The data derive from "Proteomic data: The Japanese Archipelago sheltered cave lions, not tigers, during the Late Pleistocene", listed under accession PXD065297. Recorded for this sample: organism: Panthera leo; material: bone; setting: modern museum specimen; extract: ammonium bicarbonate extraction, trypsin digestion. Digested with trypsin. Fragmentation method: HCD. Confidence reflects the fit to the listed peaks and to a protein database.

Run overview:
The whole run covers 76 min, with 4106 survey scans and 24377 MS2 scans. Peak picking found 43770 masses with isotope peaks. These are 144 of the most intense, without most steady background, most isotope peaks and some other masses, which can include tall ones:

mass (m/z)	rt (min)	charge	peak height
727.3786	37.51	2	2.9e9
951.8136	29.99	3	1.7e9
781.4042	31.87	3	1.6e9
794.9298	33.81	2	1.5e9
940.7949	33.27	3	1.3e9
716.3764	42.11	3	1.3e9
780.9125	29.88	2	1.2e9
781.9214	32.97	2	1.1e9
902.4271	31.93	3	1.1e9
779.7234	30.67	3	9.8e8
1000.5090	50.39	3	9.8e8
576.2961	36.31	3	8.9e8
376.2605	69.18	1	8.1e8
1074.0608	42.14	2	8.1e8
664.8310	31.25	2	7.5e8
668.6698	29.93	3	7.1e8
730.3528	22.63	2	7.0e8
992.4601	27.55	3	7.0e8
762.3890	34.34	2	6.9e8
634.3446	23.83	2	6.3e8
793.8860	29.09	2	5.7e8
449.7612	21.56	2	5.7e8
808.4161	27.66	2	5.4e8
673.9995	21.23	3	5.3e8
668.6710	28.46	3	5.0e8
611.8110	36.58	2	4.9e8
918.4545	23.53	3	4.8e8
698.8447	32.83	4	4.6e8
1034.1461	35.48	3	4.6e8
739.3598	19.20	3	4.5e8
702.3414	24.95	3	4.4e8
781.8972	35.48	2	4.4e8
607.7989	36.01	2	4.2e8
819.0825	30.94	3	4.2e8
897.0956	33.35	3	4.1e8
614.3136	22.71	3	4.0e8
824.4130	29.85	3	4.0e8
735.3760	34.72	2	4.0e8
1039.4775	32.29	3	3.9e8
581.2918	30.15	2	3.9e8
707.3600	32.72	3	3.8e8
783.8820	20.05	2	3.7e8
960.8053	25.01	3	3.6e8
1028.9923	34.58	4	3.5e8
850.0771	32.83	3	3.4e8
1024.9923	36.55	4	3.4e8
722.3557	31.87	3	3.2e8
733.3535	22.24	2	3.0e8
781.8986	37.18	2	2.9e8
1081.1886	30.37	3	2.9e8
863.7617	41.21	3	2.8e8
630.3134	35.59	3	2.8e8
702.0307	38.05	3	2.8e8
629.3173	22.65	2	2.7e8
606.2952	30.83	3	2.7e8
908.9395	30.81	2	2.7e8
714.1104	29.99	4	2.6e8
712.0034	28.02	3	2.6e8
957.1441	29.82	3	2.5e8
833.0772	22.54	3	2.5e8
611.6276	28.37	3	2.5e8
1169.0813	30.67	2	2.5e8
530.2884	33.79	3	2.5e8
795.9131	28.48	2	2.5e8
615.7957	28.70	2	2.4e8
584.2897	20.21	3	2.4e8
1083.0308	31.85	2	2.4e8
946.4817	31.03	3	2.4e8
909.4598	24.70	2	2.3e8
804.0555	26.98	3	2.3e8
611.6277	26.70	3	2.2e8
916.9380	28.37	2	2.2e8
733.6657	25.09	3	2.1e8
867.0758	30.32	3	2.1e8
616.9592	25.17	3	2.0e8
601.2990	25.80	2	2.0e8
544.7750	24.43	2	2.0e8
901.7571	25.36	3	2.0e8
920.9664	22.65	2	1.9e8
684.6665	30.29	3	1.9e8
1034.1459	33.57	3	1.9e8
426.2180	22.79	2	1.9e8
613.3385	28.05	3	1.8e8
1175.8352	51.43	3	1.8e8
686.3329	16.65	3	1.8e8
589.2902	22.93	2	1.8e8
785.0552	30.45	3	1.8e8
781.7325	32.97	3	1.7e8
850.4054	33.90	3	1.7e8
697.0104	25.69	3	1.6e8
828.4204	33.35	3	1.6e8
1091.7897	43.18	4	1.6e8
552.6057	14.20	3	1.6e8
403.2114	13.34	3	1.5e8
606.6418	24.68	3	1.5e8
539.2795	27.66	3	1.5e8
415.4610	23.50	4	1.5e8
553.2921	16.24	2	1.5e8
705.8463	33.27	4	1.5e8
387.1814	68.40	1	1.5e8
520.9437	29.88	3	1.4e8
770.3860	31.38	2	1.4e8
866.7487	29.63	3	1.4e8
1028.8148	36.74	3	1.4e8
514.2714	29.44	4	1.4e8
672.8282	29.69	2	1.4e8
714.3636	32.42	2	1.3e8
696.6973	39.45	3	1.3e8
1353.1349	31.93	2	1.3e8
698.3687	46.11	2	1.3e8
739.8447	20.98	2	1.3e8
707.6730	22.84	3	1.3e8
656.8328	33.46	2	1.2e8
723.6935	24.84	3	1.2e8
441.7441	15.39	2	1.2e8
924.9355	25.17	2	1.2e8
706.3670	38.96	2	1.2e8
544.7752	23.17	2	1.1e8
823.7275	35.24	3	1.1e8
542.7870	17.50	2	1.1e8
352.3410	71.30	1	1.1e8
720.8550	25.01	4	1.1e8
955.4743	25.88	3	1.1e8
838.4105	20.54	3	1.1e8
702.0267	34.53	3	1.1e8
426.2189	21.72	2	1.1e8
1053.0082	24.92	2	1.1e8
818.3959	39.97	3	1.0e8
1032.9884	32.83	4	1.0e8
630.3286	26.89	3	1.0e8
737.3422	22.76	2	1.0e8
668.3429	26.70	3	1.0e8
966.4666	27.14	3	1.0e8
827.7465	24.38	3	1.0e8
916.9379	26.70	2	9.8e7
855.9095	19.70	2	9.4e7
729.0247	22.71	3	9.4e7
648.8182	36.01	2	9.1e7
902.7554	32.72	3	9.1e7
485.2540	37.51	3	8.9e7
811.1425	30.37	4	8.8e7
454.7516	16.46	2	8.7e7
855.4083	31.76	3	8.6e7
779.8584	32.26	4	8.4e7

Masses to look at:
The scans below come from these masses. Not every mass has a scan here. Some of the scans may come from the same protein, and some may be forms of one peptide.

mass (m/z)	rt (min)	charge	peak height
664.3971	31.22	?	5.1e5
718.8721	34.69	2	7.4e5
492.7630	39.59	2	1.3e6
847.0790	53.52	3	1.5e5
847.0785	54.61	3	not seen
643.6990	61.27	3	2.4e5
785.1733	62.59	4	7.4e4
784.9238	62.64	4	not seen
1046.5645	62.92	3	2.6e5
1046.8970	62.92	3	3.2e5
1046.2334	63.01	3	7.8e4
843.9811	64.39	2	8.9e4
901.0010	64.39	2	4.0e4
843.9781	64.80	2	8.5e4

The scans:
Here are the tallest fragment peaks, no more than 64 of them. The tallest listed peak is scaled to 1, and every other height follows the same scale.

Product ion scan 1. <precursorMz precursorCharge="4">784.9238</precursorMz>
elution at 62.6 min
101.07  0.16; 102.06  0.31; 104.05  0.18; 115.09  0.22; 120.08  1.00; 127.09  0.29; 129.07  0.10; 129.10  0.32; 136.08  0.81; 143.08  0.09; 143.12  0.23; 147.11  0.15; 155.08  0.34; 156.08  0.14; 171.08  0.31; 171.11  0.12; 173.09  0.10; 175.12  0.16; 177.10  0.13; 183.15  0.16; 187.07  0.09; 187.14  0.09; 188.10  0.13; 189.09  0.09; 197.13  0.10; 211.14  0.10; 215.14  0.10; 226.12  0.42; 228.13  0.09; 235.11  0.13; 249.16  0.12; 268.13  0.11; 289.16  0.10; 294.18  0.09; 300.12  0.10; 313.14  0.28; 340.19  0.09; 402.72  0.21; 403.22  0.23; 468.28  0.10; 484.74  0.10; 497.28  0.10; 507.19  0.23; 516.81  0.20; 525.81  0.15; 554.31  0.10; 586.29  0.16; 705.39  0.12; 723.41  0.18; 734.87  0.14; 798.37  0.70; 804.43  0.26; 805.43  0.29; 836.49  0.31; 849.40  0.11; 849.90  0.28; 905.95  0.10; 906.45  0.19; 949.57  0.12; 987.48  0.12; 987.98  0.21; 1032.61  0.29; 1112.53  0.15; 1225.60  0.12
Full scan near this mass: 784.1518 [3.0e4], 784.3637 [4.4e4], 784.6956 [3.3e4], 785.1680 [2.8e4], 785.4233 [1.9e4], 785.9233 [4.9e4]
Putative IDs:
#1 LPSGLPASLLTLYLDNN[Deamidated]KISNIPDEYFK (more likely than not, 75%)
#2 LPSGLPASLLTLYLDN[Deamidated]NKISNIPDEYFK (less likely, 20%)
Fragment assignments (first sequence):
  147.11 y1
  294.18 y2
  586.29 y4
  798.37 y6
  1112.53 y9
  1225.60 y10
  734.87 y12^2
  849.40 y14^2
  905.95 y15^2
  987.48 y16^2
  211.14 b2
  468.28 b5
  723.41 b8
  836.49 b9
  949.57 b10
  129.10 y1-H2O
  705.39 b8-H2O
  1032.61 b11-H2O
  183.15 a2
  143.12 int(GL-CO)
  171.11 int(GL)
  187.14 int(LT-CO)
  197.13 int(LT-H2O)
  215.14 int(LT)
  228.13 int(NI)
  102.06 imm. E
  120.08 imm. F
  136.08 imm. Y
  906.45 y15^2 iso1
  987.98 y16^2 iso1

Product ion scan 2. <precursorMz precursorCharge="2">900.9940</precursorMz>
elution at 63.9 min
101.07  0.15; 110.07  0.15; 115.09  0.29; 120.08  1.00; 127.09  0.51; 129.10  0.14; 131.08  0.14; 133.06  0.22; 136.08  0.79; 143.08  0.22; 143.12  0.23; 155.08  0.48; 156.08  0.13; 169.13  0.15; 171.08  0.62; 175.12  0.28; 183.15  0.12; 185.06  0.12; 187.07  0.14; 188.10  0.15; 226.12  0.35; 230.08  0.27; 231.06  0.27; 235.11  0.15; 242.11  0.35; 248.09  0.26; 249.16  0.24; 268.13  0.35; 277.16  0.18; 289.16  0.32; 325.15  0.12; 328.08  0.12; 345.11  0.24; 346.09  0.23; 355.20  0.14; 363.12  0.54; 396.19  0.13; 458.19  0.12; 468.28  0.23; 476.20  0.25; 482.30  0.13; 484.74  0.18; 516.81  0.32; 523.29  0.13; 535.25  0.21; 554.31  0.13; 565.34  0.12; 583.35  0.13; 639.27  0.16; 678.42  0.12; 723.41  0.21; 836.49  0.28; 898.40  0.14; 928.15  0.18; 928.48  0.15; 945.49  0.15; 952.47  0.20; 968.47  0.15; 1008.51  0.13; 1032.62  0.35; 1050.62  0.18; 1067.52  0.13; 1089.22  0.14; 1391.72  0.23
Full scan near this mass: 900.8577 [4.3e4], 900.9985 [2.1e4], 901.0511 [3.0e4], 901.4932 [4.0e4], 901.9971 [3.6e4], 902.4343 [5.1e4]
Putative IDs:
#1 LPSGLPASLLTLYLDNN (highly likely, 85%)
Fragment assignments:
  133.06 y1
  355.20 b4
  468.28 b5
  565.34 b6
  723.41 b8
  836.49 b9
  1050.62 b11
  230.08 y2-NH3
  345.11 y3-NH3
  458.19 y4-NH3
  1032.62 b11-H2O
  183.15 a2
  242.11 int(PSG)
  482.30 int(PASLL)
  523.29 int(PSGLPA)
  583.35 int(PASLLT)
  136.08 imm. Y

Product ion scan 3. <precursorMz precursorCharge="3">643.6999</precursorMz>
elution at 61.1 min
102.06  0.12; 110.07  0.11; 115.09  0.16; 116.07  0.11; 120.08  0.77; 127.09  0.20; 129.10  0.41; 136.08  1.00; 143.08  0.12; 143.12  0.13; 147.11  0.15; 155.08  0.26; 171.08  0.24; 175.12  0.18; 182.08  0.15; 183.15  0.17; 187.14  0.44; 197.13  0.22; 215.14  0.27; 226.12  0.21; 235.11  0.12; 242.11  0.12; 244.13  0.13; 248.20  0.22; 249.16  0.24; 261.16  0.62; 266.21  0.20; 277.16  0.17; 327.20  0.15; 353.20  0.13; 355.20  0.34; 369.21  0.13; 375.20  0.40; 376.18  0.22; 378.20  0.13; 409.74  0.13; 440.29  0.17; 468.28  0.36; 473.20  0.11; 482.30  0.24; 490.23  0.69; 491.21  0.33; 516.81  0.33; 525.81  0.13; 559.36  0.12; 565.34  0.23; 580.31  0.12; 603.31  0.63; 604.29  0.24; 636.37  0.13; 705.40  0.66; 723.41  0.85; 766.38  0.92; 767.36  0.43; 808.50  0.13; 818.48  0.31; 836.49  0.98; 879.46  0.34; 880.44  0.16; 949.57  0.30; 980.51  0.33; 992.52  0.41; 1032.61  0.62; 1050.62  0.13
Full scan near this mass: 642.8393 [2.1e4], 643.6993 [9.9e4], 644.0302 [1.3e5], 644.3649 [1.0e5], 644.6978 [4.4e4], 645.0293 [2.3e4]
Relative to scan 2, the neutral mass is about 128.10 Da heavier. Recurring here: scan 2's b4, b5, b6, b8, b9 and b11.
Putative IDs:
#1 LPSGLPASLLTLYLDNNK (highly likely, 90%)
#2 PLSGLPASLLTLYLDNNK (less likely, 10%)
Fragment assignments (first sequence):
  147.11 y1
  261.16 y2
  375.20 y3
  490.23 y4
  603.31 y5
  766.38 y6
  879.46 y7
  980.51 y8
  355.20 b4
  468.28 b5
  565.34 b6
  636.37 b7
  723.41 b8
  836.49 b9
  949.57 b10
  1050.62 b11
  129.10 y1-H2O
  244.13 y2-NH3
  473.20 y4-NH3
  705.40 b8-H2O
  818.48 b9-H2O
  1032.61 b11-H2O
  183.15 a2
  327.20 a4
  440.29 a5
  808.50 a9
  187.14 int(LT-CO)
  197.13 int(LT-H2O)
  215.14 int(LT)
  242.11 int(PSG)
  249.16 int(LY-CO)
  277.16 int(LY)
  369.21 int(LPAS)
  378.20 int(TLY)
  482.30 int(PASLL)
  136.08 imm. Y

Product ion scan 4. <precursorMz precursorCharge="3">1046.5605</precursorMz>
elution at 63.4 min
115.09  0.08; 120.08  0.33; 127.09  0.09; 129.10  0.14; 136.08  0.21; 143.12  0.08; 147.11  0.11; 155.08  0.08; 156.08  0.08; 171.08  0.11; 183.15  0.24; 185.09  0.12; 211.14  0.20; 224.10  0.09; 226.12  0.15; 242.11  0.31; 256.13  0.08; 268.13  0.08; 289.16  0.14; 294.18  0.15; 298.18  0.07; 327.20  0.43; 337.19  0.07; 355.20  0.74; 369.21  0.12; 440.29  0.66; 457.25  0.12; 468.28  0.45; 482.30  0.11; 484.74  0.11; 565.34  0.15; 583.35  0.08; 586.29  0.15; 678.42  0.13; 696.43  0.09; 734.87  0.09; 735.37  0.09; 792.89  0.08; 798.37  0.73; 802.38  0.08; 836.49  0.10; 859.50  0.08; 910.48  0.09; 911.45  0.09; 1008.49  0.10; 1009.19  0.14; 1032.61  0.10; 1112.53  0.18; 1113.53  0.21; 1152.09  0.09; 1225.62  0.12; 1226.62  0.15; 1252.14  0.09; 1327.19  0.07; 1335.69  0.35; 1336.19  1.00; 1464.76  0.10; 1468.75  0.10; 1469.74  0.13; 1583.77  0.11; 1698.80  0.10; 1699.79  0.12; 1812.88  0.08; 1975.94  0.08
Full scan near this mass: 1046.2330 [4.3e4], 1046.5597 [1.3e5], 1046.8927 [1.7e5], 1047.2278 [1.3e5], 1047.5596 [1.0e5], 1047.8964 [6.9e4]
Relative to scan 3, the neutral mass is about 1208.58 Da heavier. The peaks in common include that scan's b4, b5, b6, b9 and y1. Moved by the same mass: that scan's y3 to 1583.77 (y13 here), y4 to 1698.80 (y14 here).
Putative IDs:
#1 LPSGLPASLLTLYLDN[Deamidated]N[Deamidated]KISNIPDEYFK (highly likely, 85%)
Fragment assignments:
  147.11 y1
  294.18 y2
  457.25 y3
  586.29 y4
  798.37 y6
  911.45 y7
  1112.53 y9
  1225.62 y10
  1468.75 y12
  734.87 y12^2
  1583.77 y13
  1698.80 y14
  1335.69 y23^2
  211.14 b2
  298.18 b3
  355.20 b4
  468.28 b5
  565.34 b6
  836.49 b9
  129.10 y1-H2O
  337.19 b4-H2O
  1032.61 b11-H2O
  183.15 a2
  327.20 a4
  440.29 a5
  185.09 int(PS)
  224.10 int(PSG-H2O)
  242.11 int(PSG)
  256.13 int(PAS)
  369.21 int(LPAS)
  482.30 int(PASLL)
  583.35 int(PASLLT)
  120.08 imm. F
  136.08 imm. Y
  735.37 y12^2 iso1
  1113.53 y9 iso1
  1226.62 y10 iso1
  1336.19 y23^2 iso1
  1469.74 y12 iso1
  1699.79 y14 iso1

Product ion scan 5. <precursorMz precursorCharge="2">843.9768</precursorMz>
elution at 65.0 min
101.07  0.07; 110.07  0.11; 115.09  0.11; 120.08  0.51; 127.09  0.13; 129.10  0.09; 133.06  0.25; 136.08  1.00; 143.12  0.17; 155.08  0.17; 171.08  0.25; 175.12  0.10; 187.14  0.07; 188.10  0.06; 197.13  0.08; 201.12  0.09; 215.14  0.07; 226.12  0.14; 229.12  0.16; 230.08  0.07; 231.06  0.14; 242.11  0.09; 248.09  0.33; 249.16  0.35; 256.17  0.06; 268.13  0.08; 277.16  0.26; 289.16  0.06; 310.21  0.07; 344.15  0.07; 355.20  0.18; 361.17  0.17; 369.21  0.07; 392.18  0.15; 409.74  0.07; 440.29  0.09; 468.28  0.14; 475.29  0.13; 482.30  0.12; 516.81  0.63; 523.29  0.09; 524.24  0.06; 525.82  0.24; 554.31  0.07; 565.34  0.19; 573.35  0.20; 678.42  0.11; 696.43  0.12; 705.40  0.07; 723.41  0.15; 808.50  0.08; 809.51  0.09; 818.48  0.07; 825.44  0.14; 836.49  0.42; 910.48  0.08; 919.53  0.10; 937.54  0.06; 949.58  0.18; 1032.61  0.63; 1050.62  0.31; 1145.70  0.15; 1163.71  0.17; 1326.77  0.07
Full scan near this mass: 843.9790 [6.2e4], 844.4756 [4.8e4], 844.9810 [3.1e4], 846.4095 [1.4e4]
Against scan 2, the neutral mass is about 114.03 Da lighter. Recurring here: that scan's b4, b5, b6, b8, b9, b11 and y1.
Putative IDs:
#1 LPSGLPASLLTLYLDN (almost certain, 99%)
Fragment assignments:
  133.06 y1
  248.09 y2
  361.17 y3
  524.24 y4
  355.20 b4
  468.28 b5
  565.34 b6
  723.41 b8
  836.49 b9
  949.58 b10
  1050.62 b11
  1163.71 b12
  1326.77 b13
  230.08 y2-H2O
  231.06 y2-NH3
  344.15 y3-NH3
  705.40 b8-H2O
  818.48 b9-H2O
  1032.61 b11-H2O
  1145.70 b12-H2O
  440.29 a5
  808.50 a9
  187.14 int(LT-CO)
  197.13 int(LT-H2O)
  201.12 int(SL)
  215.14 int(LT)
  229.12 int(LD)
  242.11 int(PSG)
  249.16 int(LY-CO)
  277.16 int(LY)
  369.21 int(LPAS)
  392.18 int(YLD)
  482.30 int(PASLL)
  523.29 int(PSGLPA)
  136.08 imm. Y

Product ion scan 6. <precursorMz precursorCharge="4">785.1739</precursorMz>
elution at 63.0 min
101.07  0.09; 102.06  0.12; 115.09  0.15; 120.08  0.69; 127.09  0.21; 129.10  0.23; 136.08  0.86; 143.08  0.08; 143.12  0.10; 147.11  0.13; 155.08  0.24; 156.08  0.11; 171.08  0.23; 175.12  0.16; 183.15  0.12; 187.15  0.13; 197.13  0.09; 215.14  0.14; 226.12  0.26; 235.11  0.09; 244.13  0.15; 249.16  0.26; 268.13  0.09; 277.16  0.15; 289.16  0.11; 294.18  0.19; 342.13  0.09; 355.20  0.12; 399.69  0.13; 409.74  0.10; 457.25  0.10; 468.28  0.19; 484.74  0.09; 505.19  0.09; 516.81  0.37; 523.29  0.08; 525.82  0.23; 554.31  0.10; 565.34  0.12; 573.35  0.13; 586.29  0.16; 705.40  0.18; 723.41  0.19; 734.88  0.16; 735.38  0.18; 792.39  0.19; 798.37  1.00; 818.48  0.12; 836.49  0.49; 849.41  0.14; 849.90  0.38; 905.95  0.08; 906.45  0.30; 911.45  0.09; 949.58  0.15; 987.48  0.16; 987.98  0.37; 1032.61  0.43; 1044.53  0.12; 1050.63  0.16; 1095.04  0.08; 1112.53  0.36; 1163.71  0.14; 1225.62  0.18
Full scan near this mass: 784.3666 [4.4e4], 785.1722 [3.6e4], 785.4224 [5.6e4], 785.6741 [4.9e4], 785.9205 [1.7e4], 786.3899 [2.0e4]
Same neutral mass as scan 4, at another charge and at about the same time. The peaks in common include scan 4's y2, y3, y4, y6, y7, y9, y10 and y12^2.
Putative IDs:
#1 LPSGLPASLLTLYLDN[Deamidated]N[Deamidated]KISNIPDEYFK (more likely than not, 80%)
Fragment assignments:
  147.11 y1
  294.18 y2
  457.25 y3
  586.29 y4
  798.37 y6
  399.69 y6^2
  911.45 y7
  1112.53 y9
  1225.62 y10
  734.88 y12^2
  792.39 y13^2
  849.90 y14^2
  906.45 y15^2
  987.98 y16^2
  1044.53 y17^2
  1095.04 y18^2
  355.20 b4
  468.28 b5
  565.34 b6
  723.41 b8
  836.49 b9
  949.58 b10
  1050.63 b11
  1163.71 b12
  129.10 y1-H2O
  277.16 y2-NH3
  705.40 b8-H2O
  818.48 b9-H2O
  1032.61 b11-H2O
  183.15 a2
  187.15 int(LT-CO)
  197.13 int(LT-H2O)
  215.14 int(LT)
  244.13 int(N[Deamidated]K)
  342.13 int(PDE)
  505.19 int(PDEY)
  523.29 int(PSGLPA)
  102.06 imm. E
  120.08 imm. F
  136.08 imm. Y
  735.38 y12^2 iso1

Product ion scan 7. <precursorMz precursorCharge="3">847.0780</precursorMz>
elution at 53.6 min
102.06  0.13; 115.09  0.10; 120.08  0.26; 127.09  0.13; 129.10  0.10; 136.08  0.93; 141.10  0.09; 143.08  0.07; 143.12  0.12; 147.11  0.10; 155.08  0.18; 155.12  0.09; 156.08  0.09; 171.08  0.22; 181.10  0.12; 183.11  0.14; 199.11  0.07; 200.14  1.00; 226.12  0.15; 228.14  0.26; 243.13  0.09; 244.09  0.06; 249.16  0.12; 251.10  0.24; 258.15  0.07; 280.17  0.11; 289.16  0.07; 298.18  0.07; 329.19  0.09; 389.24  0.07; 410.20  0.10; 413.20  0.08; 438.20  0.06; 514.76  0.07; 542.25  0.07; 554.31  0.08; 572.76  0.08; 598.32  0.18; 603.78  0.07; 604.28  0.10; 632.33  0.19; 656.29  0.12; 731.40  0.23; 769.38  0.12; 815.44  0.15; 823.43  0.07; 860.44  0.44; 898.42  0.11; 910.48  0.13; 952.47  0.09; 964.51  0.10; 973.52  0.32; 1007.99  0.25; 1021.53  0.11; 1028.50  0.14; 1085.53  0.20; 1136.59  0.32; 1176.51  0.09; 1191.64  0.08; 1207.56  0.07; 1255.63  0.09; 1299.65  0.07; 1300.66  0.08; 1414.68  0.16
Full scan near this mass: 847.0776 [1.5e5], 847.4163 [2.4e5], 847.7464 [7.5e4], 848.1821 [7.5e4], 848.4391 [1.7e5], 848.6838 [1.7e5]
Putative IDs:
#1 NIPTVN[Deamidated]ENLEN[Deamidated]YYLEVNELEK (more likely than not, 70%)
#2 NIPTVN[Deamidated]EN[Deamidated]LENYYLEVNELEK (less likely, 10%)
#3 NIPTVNEN[Deamidated]LEN[Deamidated]YYLEVNELEK (less likely, 5%)
Fragment assignments (first sequence):
  147.11 y1
  389.24 y3
  632.33 y5
  731.40 y6
  860.44 y7
  973.52 y8
  1136.59 y9
  1299.65 y10
  1414.68 y11
  228.14 b2
  769.38 b7
  129.10 y1-H2O
  258.15 y2-H2O
  200.14 a2
  181.10 int(PT-H2O)
  199.11 int(PT)
  243.13 int(LE)
  244.09 int(EN)
  280.17 int(PTV-H2O)
  298.18 int(PTV)
  413.20 int(PTVN[Deamidated])
  542.25 int(PTVN[Deamidated]E)
  656.29 int(PTVN[Deamidated]EN)
  102.06 imm. E
  136.08 imm. Y
  1300.66 y10 iso1

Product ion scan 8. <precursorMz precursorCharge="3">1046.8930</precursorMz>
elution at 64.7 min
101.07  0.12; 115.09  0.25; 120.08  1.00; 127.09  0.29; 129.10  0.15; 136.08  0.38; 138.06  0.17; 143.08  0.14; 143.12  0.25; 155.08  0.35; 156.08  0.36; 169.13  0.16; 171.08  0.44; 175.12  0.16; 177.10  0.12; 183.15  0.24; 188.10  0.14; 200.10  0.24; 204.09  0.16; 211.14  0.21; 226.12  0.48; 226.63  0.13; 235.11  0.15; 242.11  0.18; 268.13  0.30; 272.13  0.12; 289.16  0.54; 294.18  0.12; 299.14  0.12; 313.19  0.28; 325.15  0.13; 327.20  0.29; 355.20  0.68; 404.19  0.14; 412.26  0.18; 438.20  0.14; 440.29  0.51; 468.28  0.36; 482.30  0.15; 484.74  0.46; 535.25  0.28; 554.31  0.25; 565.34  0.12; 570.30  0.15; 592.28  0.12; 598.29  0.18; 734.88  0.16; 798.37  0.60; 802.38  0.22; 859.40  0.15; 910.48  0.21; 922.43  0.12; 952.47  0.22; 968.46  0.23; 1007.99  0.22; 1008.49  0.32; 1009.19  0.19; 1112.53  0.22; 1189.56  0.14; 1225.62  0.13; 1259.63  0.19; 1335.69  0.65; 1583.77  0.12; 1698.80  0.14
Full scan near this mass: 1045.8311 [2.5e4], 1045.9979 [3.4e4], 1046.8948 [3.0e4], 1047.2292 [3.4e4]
Putative IDs:
#1 LPSGLPASLLTLYLDNN[Deamidated]KISNIPDEYFK at M+2 (about even, 50%)
#2 LPSGLPASLLTLYLDN[Deamidated]NKISNIPDEYFK at M+2 (less likely, 35%)
#3 LPSGLPASLLTLYLDNNKISNIPDEYFK at M+3 (less likely, 5%)
Fragment assignments (first sequence):
  294.18 y2
  798.37 y6
  1112.53 y9
  1225.62 y10
  734.88 y12^2
  211.14 b2
  355.20 b4
  468.28 b5
  565.34 b6
  129.10 y1-H2O
  1335.69 y11-H2O
  183.15 a2
  327.20 a4
  440.29 a5
  242.11 int(PSG)
  482.30 int(PASLL)
  120.08 imm. F
  136.08 imm. Y

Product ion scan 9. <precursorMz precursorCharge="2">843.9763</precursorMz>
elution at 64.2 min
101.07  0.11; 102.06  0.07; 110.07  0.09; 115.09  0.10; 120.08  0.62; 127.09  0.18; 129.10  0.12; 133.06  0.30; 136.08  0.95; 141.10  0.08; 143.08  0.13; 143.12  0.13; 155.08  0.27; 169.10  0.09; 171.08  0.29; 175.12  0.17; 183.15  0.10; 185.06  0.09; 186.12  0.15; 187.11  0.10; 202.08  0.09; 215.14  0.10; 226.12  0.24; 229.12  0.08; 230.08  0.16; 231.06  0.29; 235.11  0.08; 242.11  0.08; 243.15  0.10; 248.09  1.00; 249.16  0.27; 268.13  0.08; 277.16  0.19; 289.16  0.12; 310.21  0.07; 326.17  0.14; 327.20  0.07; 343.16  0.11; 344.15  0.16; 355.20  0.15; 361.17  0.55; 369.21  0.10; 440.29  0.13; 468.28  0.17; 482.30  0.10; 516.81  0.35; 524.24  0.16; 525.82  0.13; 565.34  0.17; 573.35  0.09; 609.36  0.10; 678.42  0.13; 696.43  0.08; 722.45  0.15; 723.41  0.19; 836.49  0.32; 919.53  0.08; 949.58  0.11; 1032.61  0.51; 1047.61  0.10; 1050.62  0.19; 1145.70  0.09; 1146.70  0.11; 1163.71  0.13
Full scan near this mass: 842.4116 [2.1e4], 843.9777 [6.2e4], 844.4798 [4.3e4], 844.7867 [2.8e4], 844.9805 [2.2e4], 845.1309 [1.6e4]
The same precursor as scan 5. Shared peaks include that scan's b9, b10, b11, b12, y1, y2, y3 and y4.
Putative IDs:
#1 LPSGLPASLLTLYLDN (almost certain, 99%)
Fragment assignments:
  133.06 y1
  248.09 y2
  361.17 y3
  524.24 y4
  355.20 b4
  468.28 b5
  565.34 b6
  723.41 b8
  836.49 b9
  949.58 b10
  1050.62 b11
  1163.71 b12
  230.08 y2-H2O
  231.06 y2-NH3
  343.16 y3-H2O
  344.15 y3-NH3
  1032.61 b11-H2O
  1145.70 b12-H2O
  183.15 a2
  327.20 a4
  440.29 a5
  141.10 int(PA-CO)
  169.10 int(PA)
  215.14 int(LT)
  229.12 int(LD)
  242.11 int(PSG)
  249.16 int(LY-CO)
  277.16 int(LY)
  369.21 int(LPAS)
  482.30 int(PASLL)
  136.08 imm. Y
  1146.70 b12-H2O iso1

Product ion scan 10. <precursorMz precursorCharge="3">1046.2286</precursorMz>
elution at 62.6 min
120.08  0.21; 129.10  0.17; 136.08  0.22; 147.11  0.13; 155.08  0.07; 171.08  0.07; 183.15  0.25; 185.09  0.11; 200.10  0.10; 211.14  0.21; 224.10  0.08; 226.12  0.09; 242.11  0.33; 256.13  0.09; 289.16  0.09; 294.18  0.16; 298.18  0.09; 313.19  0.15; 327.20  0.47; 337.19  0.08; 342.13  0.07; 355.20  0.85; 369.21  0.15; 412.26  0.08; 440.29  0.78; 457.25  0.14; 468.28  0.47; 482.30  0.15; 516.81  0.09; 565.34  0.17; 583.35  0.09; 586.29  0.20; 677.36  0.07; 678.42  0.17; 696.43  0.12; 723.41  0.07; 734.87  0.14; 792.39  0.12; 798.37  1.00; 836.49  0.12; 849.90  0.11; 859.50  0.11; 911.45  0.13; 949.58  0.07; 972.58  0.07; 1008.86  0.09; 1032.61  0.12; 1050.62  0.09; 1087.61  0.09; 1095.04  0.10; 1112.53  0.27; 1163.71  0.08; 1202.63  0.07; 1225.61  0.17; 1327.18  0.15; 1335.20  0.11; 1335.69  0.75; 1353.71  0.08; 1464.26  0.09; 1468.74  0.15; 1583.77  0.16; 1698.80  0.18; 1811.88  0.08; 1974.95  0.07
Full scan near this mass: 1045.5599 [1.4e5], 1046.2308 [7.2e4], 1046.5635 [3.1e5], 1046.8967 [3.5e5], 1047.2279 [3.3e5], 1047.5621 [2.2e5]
Compared with scan 4, this peptide measures about 1.00 Da lighter. Recurring here: that scan's y3, y4, y6, y7, y9, y10, y12 and y12^2. Shifted by that mass, divided by the ion's charge: that scan's y23^2 to 1335.20.
Putative IDs:
#1 LPSGLPASLLTLYLDNN[Deamidated]KISNIPDEYFK (highly likely, 90%)
Fragment assignments:
  147.11 y1
  294.18 y2
  457.25 y3
  586.29 y4
  798.37 y6
  911.45 y7
  1112.53 y9
  1225.61 y10
  1353.71 y11
  677.36 y11^2
  1468.74 y12
  734.87 y12^2
  1335.20 y23^2
  211.14 b2
  298.18 b3
  355.20 b4
  468.28 b5
  565.34 b6
  723.41 b8
  836.49 b9
  949.58 b10
  1050.62 b11
  1163.71 b12
  129.10 y1-H2O
  1335.69 y11-H2O
  337.19 b4-H2O
  1032.61 b11-H2O
  183.15 a2
  327.20 a4
  440.29 a5
  185.09 int(PS)
  224.10 int(PSG-H2O)
  242.11 int(PSG)
  256.13 int(PAS)
  342.13 int(PDE)
  369.21 int(LPAS)
  482.30 int(PASLL)
  583.35 int(PASLLT)
  120.08 imm. F
  136.08 imm. Y

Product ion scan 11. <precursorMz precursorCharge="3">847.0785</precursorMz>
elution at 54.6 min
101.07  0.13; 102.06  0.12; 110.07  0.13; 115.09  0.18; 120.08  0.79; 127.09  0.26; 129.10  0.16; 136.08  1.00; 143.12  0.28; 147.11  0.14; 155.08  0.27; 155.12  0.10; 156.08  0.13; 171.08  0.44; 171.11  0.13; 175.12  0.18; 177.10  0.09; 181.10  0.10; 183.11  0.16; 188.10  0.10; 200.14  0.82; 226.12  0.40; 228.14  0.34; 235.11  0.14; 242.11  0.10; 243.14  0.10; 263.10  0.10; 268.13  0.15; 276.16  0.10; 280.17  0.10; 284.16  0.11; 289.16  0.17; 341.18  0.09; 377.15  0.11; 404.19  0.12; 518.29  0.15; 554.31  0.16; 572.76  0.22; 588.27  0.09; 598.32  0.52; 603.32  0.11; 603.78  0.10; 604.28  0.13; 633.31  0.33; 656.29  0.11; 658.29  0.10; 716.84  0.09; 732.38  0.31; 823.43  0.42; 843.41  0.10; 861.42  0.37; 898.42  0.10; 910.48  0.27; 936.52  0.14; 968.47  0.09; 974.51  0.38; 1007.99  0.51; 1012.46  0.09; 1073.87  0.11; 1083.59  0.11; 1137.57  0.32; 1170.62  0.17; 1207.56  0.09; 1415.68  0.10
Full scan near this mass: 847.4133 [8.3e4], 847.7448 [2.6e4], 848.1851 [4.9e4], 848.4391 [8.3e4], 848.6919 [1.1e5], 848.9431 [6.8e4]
Putative IDs:
#1 NIPTVNENLEN[Deamidated]YYLEVN[Deamidated]ELEK (about even, 60%)
#2 NIPTVN[Deamidated]ENLENYYLEVN[Deamidated]ELEK (less likely, 15%)
#3 NIPTVNEN[Deamidated]LENYYLEVN[Deamidated]ELEK (less likely, 15%)
Fragment assignments (first sequence):
  147.11 y1
  276.16 y2
  518.29 y4
  633.31 y5
  732.38 y6
  861.42 y7
  974.51 y8
  1137.57 y9
  1415.68 y11
  228.14 b2
  129.10 y1-H2O
  843.41 y7-H2O
  200.14 a2
  102.06 imm. E
  136.08 imm. Y

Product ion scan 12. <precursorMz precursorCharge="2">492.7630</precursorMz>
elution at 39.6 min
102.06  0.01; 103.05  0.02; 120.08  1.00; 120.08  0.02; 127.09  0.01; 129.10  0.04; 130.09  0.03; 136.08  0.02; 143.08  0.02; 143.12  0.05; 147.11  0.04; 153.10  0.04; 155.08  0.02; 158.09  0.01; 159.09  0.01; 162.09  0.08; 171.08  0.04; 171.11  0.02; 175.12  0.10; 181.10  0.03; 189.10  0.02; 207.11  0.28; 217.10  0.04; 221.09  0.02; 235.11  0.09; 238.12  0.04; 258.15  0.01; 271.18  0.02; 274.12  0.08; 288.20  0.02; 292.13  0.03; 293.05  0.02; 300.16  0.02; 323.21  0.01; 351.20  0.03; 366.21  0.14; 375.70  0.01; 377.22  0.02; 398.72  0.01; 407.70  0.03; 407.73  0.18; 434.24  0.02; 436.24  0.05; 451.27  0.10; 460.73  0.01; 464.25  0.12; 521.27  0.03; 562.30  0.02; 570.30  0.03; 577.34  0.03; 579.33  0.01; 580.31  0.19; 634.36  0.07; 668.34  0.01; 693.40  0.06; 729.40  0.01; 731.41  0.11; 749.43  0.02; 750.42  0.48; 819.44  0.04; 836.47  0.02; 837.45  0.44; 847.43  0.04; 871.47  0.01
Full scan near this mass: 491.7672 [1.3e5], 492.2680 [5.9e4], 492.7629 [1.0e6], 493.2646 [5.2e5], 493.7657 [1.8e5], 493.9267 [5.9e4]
Putative IDs:
#1 FSGLQ[Deamidated]YLR (almost certain, 99%)
Fragment assignments:
  175.12 y1
  288.20 y2
  451.27 y3
  580.31 y4
  693.40 y5
  750.42 y6
  837.45 y7
  235.11 b2
  292.13 b3
  158.09 y1-NH3
  271.18 y2-NH3
  434.24 y3-NH3
  562.30 y4-H2O
  819.44 y7-H2O
  217.10 b2-H2O
  274.12 b3-H2O
  207.11 a2
  143.12 int(GL-CO)
  171.11 int(GL)
  258.15 int(SGL)
  300.16 int(GLQ[Deamidated])
  120.08 imm. F
  136.08 imm. Y

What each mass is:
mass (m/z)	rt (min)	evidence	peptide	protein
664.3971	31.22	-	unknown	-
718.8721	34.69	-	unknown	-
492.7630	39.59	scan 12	FSGLQ[Deamidated]YLR	LUM
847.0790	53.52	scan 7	NIPTVN[Deamidated]ENLEN[Deamidated]YYLEVNELEK (site uncertain)	LUM
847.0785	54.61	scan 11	NIPTVNENLEN[Deamidated]YYLEVN[Deamidated]ELEK (site uncertain)	LUM
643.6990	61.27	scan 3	LPSGLPASLLTLYLDNNK	LUM
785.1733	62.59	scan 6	LPSGLPASLLTLYLDN[Deamidated]N[Deamidated]KISNIPDEYFK (uncertain)	LUM, if the peptide is right
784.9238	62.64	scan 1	LPSGLPASLLTLYLDNN[Deamidated]KISNIPDEYFK (site uncertain)	LUM
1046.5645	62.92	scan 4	LPSGLPASLLTLYLDN[Deamidated]N[Deamidated]KISNIPDEYFK	LUM
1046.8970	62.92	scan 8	LPSGLPASLLTLYLDNN[Deamidated]KISNIPDEYFK at M+2 (uncertain)	LUM
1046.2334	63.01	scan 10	LPSGLPASLLTLYLDNN[Deamidated]KISNIPDEYFK	LUM
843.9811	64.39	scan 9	LPSGLPASLLTLYLDN	LUM
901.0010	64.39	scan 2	LPSGLPASLLTLYLDNN	LUM
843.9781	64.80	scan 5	LPSGLPASLLTLYLDN	LUM

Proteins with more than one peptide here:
- Scans 1, 2, 3, 4, 5, 7, 8, 9, 10, 11 and 12: 6 peptides of Lumican (LUM, A0A8C8WNA7, Panthera leo). These scans cover residues 200-227, 229-236 and 269-289 of its 339 residues. Scan 6 may belong here too.